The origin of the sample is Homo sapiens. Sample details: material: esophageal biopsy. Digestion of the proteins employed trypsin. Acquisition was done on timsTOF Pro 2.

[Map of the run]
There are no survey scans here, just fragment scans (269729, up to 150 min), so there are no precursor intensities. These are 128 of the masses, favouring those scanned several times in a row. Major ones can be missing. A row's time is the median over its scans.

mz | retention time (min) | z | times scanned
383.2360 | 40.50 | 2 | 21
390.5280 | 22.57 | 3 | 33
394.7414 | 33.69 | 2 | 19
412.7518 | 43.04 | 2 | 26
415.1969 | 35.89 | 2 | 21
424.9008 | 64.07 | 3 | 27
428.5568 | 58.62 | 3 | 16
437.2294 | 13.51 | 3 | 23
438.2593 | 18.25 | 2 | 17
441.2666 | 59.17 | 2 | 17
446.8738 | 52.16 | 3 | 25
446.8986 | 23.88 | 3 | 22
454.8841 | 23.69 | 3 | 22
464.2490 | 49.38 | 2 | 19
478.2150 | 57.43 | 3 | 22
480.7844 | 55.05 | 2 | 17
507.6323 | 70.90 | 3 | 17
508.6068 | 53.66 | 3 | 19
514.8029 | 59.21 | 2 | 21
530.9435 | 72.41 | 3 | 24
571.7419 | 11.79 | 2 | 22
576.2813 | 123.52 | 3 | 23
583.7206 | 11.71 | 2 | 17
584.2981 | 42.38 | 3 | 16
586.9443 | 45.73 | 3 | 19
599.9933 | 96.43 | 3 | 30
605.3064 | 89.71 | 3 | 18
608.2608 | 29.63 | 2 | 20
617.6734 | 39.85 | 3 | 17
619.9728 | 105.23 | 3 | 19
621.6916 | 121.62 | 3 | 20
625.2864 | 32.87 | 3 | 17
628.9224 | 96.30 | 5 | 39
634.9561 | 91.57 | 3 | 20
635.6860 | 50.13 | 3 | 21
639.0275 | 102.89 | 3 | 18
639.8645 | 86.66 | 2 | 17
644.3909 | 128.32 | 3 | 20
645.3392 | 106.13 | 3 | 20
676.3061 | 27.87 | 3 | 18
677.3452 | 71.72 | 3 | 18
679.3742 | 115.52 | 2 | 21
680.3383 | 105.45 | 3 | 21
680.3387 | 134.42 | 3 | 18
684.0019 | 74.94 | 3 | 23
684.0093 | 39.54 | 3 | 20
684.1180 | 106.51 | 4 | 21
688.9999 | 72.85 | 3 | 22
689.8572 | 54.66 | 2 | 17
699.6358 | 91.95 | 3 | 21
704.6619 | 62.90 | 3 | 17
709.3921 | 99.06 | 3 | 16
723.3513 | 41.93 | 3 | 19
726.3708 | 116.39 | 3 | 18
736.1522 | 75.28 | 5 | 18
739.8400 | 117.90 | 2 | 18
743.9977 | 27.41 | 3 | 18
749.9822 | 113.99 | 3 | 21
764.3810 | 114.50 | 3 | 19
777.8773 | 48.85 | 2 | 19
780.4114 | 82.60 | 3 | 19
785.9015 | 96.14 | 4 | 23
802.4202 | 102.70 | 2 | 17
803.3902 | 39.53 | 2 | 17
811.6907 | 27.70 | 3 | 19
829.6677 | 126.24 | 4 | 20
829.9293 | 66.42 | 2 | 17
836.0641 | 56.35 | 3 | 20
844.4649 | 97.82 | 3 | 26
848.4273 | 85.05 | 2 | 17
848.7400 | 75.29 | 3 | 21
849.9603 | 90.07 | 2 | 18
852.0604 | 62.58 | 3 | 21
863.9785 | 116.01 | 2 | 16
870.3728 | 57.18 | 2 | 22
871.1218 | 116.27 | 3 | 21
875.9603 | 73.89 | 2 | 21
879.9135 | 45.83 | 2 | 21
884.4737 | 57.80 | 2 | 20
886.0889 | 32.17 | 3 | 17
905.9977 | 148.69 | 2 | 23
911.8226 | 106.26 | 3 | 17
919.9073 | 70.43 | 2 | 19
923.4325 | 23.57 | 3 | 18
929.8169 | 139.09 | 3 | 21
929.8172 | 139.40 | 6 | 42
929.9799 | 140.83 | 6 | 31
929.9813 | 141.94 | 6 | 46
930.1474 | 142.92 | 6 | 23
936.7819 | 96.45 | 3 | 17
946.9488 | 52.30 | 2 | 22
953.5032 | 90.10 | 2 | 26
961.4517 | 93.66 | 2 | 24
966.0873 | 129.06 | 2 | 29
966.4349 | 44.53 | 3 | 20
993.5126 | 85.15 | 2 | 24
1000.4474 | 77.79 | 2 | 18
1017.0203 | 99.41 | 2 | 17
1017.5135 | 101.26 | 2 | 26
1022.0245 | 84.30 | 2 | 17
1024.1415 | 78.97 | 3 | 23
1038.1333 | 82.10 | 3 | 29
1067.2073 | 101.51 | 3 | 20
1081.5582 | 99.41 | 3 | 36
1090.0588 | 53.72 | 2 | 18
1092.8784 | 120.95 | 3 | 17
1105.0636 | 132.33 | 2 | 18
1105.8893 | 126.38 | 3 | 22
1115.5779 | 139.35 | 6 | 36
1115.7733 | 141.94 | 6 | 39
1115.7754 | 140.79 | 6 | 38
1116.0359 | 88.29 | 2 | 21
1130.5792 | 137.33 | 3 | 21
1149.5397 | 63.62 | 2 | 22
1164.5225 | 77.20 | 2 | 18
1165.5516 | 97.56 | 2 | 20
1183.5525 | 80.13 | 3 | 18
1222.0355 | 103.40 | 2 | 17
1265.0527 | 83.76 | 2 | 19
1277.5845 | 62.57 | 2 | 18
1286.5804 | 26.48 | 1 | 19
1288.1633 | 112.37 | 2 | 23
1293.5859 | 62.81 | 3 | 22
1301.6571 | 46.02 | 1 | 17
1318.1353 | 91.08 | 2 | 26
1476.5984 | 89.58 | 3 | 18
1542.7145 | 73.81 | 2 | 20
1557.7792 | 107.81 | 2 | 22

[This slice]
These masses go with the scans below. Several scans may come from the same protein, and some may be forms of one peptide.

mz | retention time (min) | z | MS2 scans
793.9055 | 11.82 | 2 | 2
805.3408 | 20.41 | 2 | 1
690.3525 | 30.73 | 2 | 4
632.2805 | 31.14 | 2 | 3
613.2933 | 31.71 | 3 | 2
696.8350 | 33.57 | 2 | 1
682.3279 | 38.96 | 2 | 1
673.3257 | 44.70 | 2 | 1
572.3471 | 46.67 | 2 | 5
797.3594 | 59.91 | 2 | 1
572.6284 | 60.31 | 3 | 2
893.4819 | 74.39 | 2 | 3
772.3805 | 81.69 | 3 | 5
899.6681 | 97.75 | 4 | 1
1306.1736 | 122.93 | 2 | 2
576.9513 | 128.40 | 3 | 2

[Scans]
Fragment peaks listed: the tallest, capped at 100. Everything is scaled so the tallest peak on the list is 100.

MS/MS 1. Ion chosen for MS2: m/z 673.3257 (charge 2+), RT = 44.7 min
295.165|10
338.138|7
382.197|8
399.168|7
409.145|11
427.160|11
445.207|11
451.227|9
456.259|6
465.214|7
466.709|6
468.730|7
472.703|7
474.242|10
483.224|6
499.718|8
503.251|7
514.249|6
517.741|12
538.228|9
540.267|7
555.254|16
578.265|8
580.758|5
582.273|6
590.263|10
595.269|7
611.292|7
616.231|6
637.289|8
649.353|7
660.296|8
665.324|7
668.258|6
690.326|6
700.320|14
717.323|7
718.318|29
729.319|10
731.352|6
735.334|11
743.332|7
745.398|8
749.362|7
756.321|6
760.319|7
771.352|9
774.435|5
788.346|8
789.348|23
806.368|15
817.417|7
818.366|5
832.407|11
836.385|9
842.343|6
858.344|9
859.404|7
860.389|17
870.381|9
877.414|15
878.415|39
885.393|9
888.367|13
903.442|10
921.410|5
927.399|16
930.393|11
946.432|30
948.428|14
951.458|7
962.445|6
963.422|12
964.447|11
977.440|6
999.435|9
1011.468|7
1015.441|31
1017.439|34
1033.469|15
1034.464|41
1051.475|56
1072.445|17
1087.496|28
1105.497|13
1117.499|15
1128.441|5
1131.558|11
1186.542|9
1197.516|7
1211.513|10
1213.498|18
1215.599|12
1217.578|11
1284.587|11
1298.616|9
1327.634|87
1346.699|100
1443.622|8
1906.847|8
Fragment assignments:
295.165 y2
382.197 y3
427.160 b4-NH3
540.267 y5
555.254 b5-NH3
717.323 b6-H2O
718.318 b6-NH3
735.334 b6
789.348 b7-NH3
806.368 b7
859.404 b8-H2O
860.389 b8-NH3
877.414 b8
946.432 b9-H2O
964.447 b9
1033.469 b10-H2O
1034.464 b10-NH3
1051.475 b10
1197.516 b11-NH3
1217.578 y11
Best match: QSNNKYAASSYL, probability 99%

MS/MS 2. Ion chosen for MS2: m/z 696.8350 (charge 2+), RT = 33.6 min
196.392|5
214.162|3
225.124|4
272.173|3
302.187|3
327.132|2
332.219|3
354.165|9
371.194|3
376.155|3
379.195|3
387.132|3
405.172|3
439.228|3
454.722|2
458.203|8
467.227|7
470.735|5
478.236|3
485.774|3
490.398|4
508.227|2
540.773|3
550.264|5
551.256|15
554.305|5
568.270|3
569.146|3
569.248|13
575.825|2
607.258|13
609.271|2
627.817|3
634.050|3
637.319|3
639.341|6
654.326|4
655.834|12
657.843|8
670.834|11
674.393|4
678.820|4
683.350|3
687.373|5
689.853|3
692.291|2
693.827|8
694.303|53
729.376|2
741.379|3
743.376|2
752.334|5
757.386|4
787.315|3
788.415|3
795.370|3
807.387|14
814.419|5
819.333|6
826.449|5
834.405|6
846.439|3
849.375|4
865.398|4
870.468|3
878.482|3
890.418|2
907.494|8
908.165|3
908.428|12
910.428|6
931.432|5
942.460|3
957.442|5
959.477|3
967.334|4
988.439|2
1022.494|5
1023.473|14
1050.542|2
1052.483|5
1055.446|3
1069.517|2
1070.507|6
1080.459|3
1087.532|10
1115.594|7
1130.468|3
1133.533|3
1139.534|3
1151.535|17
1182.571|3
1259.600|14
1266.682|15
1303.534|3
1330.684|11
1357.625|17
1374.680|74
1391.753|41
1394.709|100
Fragment assignments:
225.124 b2-NH3
354.165 b3-NH3
371.194 b3
454.722 y8^2+
467.227 b4-H2O
478.236 y4
568.270 b5-H2O
569.248 b5-NH3
694.303 y6
807.387 y7
890.418 y8-H2O
908.428 y8
1022.494 y9
1087.532 y10-CH4SO
1133.533 y10-H2O
1151.535 y10
1182.571 b11-CH4SO
Best match: QLENTISEM[+15.9949]SPK, probability 99%

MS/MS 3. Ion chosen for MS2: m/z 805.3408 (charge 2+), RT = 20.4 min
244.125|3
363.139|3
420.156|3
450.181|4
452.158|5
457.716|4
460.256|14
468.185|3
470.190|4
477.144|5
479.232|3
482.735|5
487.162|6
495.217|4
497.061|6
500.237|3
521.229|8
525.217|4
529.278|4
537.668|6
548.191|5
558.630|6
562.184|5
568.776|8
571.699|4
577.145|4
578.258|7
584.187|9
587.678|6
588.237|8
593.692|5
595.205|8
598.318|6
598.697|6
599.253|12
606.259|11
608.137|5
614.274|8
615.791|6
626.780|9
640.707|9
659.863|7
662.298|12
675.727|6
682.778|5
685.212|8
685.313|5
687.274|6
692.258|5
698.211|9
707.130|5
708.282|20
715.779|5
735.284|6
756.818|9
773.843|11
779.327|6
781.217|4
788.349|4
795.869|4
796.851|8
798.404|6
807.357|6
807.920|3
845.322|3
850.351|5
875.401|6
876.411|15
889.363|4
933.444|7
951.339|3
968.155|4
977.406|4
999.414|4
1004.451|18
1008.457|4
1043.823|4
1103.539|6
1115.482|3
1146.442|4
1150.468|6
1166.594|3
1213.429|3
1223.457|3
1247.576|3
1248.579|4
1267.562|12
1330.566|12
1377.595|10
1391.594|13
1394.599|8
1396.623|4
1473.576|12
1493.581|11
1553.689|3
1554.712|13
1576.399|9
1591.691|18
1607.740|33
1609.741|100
Fragment assignments:
363.139 b3
578.258 a6
588.237 b6-H2O
606.259 b6
662.298 y6
735.284 b7
796.851 precursor-NH3^2+
875.401 y9
1004.451 y10
1103.539 y11
1150.468 b12
1247.576 y13
1248.579 y13 13C
1377.595 y14-NH3
1394.599 y14
Best match: SQM[+15.9949]SGVEAAASDPSEK, probability 90%

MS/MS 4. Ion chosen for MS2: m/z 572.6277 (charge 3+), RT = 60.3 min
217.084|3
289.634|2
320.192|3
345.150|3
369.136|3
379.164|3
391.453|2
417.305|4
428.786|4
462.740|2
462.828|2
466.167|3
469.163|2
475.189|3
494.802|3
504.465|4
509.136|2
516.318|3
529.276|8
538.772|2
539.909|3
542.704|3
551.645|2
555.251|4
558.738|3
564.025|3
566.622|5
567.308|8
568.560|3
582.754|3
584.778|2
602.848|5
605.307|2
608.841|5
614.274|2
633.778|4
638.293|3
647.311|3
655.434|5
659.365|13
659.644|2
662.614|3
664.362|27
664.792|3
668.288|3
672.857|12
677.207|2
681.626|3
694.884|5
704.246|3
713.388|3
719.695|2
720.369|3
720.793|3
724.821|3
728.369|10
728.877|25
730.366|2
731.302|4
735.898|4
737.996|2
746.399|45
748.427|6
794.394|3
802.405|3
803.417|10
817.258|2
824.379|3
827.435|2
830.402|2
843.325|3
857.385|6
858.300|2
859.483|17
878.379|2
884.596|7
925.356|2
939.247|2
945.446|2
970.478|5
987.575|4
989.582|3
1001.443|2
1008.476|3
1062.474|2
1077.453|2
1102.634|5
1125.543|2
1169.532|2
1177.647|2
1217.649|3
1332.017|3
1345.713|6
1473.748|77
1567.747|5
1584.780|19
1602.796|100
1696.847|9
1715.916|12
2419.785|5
Fragment assignments:
566.622 precursor-H2O^3+
584.778 b10-H2O^2+
614.274 b5
659.365 y5
672.857 y11^2+
728.369 y12-H2O^2+
746.399 y6
857.385 b7
859.483 y7
970.478 b8
987.575 y8
1169.532 b10-NH3
1473.748 y12
1584.780 y13-H2O
1602.796 y13
Best match: IEEQNDKISELIER, probability 99%

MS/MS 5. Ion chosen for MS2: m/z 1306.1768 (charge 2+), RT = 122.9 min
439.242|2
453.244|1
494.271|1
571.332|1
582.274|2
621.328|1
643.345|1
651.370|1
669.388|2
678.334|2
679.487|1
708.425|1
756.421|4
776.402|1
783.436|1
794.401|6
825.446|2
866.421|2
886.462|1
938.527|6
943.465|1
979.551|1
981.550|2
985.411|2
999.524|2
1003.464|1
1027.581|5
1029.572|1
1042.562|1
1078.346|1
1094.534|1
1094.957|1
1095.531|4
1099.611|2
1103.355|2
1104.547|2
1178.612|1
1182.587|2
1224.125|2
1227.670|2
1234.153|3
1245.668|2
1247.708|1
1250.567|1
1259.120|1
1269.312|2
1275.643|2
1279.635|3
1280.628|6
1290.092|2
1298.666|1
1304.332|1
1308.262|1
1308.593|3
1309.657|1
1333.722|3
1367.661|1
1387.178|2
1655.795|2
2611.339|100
Fragment assignments:
651.370 b8-H2O
669.388 b8
756.421 b9
776.402 y7-H2O
794.401 y7
825.446 b10-H2O
938.527 b11-H2O
1027.581 b12
1095.531 y10
1182.587 y11
1227.670 b14-H2O
1245.668 b14
1279.635 y12
1655.795 y16
2611.339 precursor
Best match: GGGSVVIVSSIAAFSPSPGFSPYNVSK, probability 90%

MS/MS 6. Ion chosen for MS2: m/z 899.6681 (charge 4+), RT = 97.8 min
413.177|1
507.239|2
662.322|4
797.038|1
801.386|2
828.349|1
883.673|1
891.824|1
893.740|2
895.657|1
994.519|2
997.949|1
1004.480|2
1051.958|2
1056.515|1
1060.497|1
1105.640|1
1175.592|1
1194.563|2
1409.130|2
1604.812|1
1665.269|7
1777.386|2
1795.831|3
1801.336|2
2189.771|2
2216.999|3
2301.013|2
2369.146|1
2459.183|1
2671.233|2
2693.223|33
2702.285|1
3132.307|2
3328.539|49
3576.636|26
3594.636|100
Fragment assignments:
801.386 y14^2+
997.949 b15^2+
1004.480 y9
1665.269 y27^2+
2459.183 y20
2671.233 y22
2702.285 b21-H2O
Best match: EHPWEVM[+15.9949]PDLYFYRDPEEIEKEEQ[+0.9840]AAAEK, probability 30%; or EHPW[+15.9949]EVMPDLYFYRDPEEIEKEEQ[+0.9840]AAAEK, probability 10%; or anything else, probability 60%

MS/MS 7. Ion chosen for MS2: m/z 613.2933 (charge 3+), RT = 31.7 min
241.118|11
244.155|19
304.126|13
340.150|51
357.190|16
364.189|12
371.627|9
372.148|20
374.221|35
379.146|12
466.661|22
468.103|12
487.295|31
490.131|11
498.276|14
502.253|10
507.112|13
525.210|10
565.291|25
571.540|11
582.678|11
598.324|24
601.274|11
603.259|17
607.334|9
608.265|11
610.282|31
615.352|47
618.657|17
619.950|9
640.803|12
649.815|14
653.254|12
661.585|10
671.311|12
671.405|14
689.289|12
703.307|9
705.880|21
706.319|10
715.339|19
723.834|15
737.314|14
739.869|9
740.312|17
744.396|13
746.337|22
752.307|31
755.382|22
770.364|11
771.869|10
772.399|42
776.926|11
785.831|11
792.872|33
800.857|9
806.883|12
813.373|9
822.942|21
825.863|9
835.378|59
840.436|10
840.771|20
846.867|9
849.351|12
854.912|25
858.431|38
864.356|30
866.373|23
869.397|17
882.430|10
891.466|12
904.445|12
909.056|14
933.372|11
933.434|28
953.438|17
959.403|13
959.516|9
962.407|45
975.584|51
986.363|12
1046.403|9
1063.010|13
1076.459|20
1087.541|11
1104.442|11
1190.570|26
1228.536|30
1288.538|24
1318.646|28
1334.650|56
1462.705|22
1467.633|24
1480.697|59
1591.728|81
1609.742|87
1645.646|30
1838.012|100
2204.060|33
Fragment assignments:
244.155 y4^2+
340.150 b3-H2O
357.190 y3-NH3
364.189 y6-NH3^2+
372.148 int NEQ
487.295 y4
598.324 y5-NH3
603.259 b10-H2O^2+
615.352 y5
723.834 b12-H2O^2+
744.396 y6
752.307 b6
840.436 y7-H2O
854.912 y14^2+
858.431 y7
962.407 b8-H2O
1076.459 b9-H2O
1334.650 y11-NH3
1462.705 y12-H2O
1480.697 y12
1591.728 y13-H2O
1609.742 y13
Best match: EVEEQHEVNEQLQAR, probability 99%

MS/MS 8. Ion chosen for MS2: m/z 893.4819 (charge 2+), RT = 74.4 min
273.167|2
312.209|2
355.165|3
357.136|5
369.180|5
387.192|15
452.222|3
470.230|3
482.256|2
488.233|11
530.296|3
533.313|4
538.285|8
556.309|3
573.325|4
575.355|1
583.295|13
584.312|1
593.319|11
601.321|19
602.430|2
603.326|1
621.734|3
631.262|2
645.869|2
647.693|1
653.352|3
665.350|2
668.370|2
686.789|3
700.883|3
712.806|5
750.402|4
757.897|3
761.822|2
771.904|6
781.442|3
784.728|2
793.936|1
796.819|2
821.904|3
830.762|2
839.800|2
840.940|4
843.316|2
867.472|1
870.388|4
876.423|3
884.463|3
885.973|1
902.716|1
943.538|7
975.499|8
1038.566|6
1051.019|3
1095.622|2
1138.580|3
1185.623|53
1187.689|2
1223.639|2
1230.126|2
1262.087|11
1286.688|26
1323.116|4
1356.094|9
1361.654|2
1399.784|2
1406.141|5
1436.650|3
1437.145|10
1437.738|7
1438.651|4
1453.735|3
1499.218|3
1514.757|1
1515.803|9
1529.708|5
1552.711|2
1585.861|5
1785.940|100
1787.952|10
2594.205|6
Fragment assignments:
369.180 b4-H2O
387.192 b4
482.256 b5-H2O
573.325 a6
584.312 y10-H2O^2+
593.319 y10^2+
601.321 b6
653.352 int PIVVED
757.897 y13^2+
840.940 y15-H2O^2+
876.423 y7
884.463 precursor-H2O^2+
975.499 y8
1185.623 y10
1286.688 y11
1399.784 y12
1785.940 precursor
Best match: SAIDLTPIVVEDKEEK, probability 90%

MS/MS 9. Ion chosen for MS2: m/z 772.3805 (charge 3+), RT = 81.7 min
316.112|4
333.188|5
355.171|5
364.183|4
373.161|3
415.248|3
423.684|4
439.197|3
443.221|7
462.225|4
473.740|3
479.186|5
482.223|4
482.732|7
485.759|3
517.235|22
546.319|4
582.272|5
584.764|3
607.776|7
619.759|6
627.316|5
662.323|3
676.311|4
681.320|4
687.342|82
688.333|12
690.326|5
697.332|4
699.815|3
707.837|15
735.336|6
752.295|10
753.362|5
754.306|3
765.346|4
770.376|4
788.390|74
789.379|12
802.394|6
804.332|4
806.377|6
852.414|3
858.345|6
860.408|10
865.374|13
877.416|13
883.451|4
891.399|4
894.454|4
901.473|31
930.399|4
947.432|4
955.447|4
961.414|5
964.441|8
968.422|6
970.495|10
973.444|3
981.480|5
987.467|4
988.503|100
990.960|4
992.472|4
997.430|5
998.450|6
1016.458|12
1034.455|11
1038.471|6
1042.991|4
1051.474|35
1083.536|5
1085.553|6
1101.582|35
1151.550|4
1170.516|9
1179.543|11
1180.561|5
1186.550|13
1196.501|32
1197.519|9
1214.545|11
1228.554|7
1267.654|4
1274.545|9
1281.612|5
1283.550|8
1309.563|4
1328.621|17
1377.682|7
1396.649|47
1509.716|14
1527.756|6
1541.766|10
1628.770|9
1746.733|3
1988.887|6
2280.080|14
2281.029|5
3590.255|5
Compared with scan 1, this peptide measures about 969.48 Da heavier. Recurring here: scan 1's b6, b7, b8, b9 and b10.
Fragment assignments:
333.188 y2
364.183 int SYL
482.732 b9^2+
485.759 y8-H2O^2+
517.235 b10-H2O^2+
607.776 b11^2+
687.342 y5
707.837 b13^2+
735.336 b6
770.376 y6-H2O
788.390 y6
806.377 b7
877.416 b8
883.451 y7-H2O
901.473 y7
947.432 b9-NH3
964.441 b9
970.495 y8-H2O
988.503 y8
1034.455 b10-NH3
1051.474 b10
1101.582 y9
1186.550 a11
1197.519 b11-NH3
1214.545 b11
1396.649 b13-H2O
1509.716 b14-H2O
1527.756 b14
1628.770 b15
Best match: QSNNKYAASSYLSLTPEQWK, probability 99%

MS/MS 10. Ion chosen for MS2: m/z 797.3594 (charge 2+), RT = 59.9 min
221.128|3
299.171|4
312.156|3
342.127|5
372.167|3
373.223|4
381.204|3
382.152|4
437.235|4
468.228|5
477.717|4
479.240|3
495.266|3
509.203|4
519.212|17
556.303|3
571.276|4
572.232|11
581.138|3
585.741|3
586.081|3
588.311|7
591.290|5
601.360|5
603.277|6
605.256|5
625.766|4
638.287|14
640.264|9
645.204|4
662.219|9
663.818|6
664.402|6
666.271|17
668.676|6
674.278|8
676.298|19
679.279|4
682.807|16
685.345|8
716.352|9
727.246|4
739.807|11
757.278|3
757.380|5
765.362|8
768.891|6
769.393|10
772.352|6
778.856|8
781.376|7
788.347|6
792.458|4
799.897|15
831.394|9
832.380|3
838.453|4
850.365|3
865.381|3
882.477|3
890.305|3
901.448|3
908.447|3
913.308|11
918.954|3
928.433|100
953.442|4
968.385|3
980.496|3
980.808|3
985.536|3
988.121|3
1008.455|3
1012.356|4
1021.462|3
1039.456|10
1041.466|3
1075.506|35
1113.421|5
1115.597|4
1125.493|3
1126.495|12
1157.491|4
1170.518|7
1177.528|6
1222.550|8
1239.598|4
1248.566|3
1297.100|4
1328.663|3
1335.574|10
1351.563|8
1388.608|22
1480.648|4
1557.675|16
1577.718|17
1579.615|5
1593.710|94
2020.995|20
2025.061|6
Fragment assignments:
342.127 int PDE
373.223 y3
519.212 b4
638.287 a5
666.271 b5
676.298 y11^2+
716.352 y6
765.362 precursor-CH4SO^2+
788.347 precursor-H2O^2+
831.394 y7
928.433 y8
1075.506 y9
1222.550 y10
1351.563 y11
1480.648 y12
1593.710 precursor
Best match: LEEM[+15.9949]FPDEVDTPR, probability 99%

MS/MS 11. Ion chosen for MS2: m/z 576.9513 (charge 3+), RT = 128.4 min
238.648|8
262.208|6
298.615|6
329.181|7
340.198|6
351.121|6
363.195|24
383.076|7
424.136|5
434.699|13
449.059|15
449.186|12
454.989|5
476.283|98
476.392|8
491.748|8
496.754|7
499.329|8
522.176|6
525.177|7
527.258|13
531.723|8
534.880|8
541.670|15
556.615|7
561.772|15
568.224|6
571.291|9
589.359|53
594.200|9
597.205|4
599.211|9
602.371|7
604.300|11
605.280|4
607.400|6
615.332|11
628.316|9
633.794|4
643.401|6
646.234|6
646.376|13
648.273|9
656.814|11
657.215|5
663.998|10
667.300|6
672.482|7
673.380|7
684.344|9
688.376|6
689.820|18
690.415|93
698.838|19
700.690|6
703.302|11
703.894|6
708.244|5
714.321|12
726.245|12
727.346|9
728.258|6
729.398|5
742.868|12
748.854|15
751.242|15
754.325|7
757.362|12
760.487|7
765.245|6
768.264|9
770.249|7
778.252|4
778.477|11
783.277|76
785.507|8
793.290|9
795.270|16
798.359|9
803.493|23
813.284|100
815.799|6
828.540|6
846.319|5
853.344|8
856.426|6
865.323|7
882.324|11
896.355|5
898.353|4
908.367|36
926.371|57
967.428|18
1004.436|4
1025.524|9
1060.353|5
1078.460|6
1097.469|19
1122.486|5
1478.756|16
Fragment assignments:
238.648 y4^2+
329.181 b4
363.195 y3
476.283 y4
571.291 precursor-NH3^3+
589.359 y5
597.205 b6
673.380 y6-NH3
690.415 y6
708.244 b7-H2O
726.245 b7
742.868 y13-NH3^2+
795.270 b8-H2O
803.493 y7
813.284 b8
908.367 b9-H2O
926.371 b9
1122.486 b11-H2O
Best match: GLGTDEESILTLLTSR + an aluminium ion in place of three protons (+23.958 Da) (site open), probability 90%

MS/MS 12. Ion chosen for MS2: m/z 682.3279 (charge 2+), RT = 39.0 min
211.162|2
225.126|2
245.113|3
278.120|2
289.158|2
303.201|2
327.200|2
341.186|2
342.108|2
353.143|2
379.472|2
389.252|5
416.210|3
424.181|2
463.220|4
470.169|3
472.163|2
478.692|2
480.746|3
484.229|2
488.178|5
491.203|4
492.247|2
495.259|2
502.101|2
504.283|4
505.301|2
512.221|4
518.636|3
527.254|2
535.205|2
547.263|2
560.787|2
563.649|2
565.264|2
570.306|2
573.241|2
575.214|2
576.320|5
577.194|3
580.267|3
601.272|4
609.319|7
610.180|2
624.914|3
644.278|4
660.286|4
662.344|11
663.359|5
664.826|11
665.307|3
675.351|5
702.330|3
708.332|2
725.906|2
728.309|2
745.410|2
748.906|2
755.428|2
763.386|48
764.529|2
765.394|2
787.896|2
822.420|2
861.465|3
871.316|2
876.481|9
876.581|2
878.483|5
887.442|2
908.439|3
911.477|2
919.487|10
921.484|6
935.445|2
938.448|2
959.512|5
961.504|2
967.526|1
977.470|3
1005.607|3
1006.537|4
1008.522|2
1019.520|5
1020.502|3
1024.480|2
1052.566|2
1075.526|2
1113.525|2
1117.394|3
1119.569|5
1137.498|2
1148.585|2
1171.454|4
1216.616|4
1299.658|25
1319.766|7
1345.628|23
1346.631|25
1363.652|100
Fragment assignments:
342.108 b3-NH3
389.252 y3
424.181 b4-CH4SO
470.169 b4-H2O
488.178 b4
504.283 y4
601.272 b5
662.344 y6
763.386 y7
876.481 y8
1119.569 y10
1216.616 y11
1363.652 precursor
Best match: M[+15.9949]PNEITSADTIR, probability 99%

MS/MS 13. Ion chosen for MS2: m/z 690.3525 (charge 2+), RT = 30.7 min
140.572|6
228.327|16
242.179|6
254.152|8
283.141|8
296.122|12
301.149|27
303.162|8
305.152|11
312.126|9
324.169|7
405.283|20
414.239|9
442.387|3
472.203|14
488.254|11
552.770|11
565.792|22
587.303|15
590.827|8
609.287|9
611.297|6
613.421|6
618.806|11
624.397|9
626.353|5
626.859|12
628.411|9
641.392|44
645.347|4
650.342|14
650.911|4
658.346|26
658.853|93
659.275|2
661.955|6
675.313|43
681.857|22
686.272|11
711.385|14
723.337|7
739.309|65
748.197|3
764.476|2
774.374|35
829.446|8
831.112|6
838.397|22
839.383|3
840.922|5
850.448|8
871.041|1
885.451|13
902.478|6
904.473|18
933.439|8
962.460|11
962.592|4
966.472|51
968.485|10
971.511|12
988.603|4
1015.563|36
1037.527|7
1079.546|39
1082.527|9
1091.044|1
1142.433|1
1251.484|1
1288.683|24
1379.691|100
Fragment assignments:
283.141 b3-H2O
301.149 b3
414.239 b4
641.392 b6
675.313 y6-CH4SO
739.309 y6
774.374 y7-CH4SO
902.478 y8-CH4SO
966.472 y8
1015.563 y9-CH4SO
1079.546 y9
1379.691 precursor
Best match: NSVIKVPM[+15.9949]M[+15.9949]NSK, probability 90%

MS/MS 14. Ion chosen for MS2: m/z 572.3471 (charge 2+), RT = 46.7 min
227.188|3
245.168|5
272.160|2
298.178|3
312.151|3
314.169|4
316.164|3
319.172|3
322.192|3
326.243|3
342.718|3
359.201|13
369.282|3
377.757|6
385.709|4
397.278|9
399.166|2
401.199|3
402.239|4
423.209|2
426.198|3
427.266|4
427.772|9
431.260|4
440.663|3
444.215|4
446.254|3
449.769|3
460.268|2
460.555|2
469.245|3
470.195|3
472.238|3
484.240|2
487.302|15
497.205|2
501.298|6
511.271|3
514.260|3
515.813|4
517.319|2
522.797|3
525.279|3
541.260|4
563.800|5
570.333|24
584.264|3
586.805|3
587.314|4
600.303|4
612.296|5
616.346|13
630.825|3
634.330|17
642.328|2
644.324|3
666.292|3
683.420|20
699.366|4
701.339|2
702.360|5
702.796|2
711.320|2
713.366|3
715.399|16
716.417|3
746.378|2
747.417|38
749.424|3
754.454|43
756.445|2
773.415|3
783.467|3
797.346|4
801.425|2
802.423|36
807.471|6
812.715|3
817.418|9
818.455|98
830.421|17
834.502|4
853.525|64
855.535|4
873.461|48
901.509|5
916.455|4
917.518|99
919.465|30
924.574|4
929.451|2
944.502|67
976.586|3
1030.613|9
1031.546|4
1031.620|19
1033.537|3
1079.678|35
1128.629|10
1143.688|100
Fragment assignments:
326.243 b3
359.201 y3
397.278 b4
487.302 y4
515.813 y9^2+
570.333 y5-CH4SO
634.330 y5
683.420 y6-CH4SO
747.417 y6
754.454 y7-CH4SO
801.425 y7-NH3
818.455 y7
853.525 y8-CH4SO
917.518 y8
1030.613 y9
1143.688 precursor
Best match: LIVALM[+15.9949]KPSR, probability 99%

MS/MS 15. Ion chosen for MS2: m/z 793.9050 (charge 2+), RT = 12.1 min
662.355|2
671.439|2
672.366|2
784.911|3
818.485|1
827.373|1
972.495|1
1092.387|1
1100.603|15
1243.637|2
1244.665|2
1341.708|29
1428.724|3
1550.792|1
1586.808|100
Fragment assignments:
662.355 y15-H2O^2+
784.911 precursor-H2O^2+
818.485 y8
1100.603 y12
1244.665 y14
1341.708 y15
1428.724 y16
1586.808 precursor
Best match: TGSPGSPGAGGVQSTAKK, probability 90%

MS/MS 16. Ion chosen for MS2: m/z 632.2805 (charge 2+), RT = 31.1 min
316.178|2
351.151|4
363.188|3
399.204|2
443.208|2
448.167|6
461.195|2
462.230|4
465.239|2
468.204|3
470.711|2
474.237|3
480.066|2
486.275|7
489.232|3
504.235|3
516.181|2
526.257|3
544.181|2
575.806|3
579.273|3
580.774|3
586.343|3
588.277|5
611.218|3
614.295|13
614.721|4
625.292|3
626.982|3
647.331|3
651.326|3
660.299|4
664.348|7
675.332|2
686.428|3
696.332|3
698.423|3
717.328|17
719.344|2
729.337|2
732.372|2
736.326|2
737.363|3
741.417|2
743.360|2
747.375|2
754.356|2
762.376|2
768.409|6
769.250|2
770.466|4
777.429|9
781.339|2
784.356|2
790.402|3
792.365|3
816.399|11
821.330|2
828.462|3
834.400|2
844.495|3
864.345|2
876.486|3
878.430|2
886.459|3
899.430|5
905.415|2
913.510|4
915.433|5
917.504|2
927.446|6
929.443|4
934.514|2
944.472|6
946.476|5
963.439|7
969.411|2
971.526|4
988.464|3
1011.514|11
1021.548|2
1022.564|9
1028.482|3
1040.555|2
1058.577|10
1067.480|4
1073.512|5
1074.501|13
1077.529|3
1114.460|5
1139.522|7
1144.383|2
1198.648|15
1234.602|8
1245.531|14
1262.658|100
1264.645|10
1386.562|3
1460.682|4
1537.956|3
Fragment assignments:
448.167 b3
474.237 y6
660.299 y8
717.328 y9
816.399 y10
899.430 y11-CH4SO
963.439 y11
Best match: NWM[+15.9949]VGGEGGAGGR, probability 90%

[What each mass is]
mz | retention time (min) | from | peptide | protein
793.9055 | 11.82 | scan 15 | TGSPGSPGAGGVQSTAKK | DYNC1LI2
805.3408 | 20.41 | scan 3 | SQM[+15.9949]SGVEAAASDPSEK | FKBP15
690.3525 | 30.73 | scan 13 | NSVIKVPM[+15.9949]M[+15.9949]NSK | SERPING1
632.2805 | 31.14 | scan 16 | NWM[+15.9949]VGGEGGAGGR | UQCC3
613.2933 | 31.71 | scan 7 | EVEEQHEVNEQLQAR | CGN
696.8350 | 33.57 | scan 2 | QLENTISEM[+15.9949]SPK | KIAA1217
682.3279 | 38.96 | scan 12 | M[+15.9949]PNEITSADTIR | KIAA1217
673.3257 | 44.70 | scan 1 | QSNNKYAASSYL | Immunoglobulin lambda-1 light chain (P0DOX8) (or a close relative)
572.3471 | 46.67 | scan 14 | LIVALM[+15.9949]KPSR | ANXA5
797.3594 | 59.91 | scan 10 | LEEM[+15.9949]FPDEVDTPR | TSR1
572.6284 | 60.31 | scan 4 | IEEQNDKISELIER | FKBP15
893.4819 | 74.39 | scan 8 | SAIDLTPIVVEDKEEK | CHD4
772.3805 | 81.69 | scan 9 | QSNNKYAASSYLSLTPEQWK | Immunoglobulin lambda-1 light chain (P0DOX8) (or a close relative)
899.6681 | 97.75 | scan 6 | EHPWEVM[+15.9949]PDLYFYRDPEEIEKEEQ[+0.9840]AAAEK (only a guess) | RPSA (or a close relative), if the peptide is right
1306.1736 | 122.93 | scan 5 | GGGSVVIVSSIAAFSPSPGFSPYNVSK | DHRS4 (or a close relative)
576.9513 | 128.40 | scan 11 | GLGTDEESILTLLTSR, carrying an aluminium ion in place of three protons (+23.958 Da) at an undetermined site | ANXA5

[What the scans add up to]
- Scans 1 and 9: 2 peptides of Immunoglobulin lambda-1 light chain (P0DOX8). These scans cover residues 171-190 of its 216 residues. Each could also come from a close relative.
- Scans 2 and 12: 2 peptides of Sickle tail protein homolog (KIAA1217, Q5T5P2). These scans cover residues 200-211 and 1675-1686 of its 1943 residues.
- Scans 3 and 4: 2 peptides of FK506-binding protein 15 (FKBP15, Q5T1M5). These scans cover residues 588-601 and 871-886 of its 1219 residues.
- Scans 11 and 14: 2 peptides of Annexin A5 (ANXA5, P08758). These scans cover residues 30-45 and 80-89 of its 320 residues.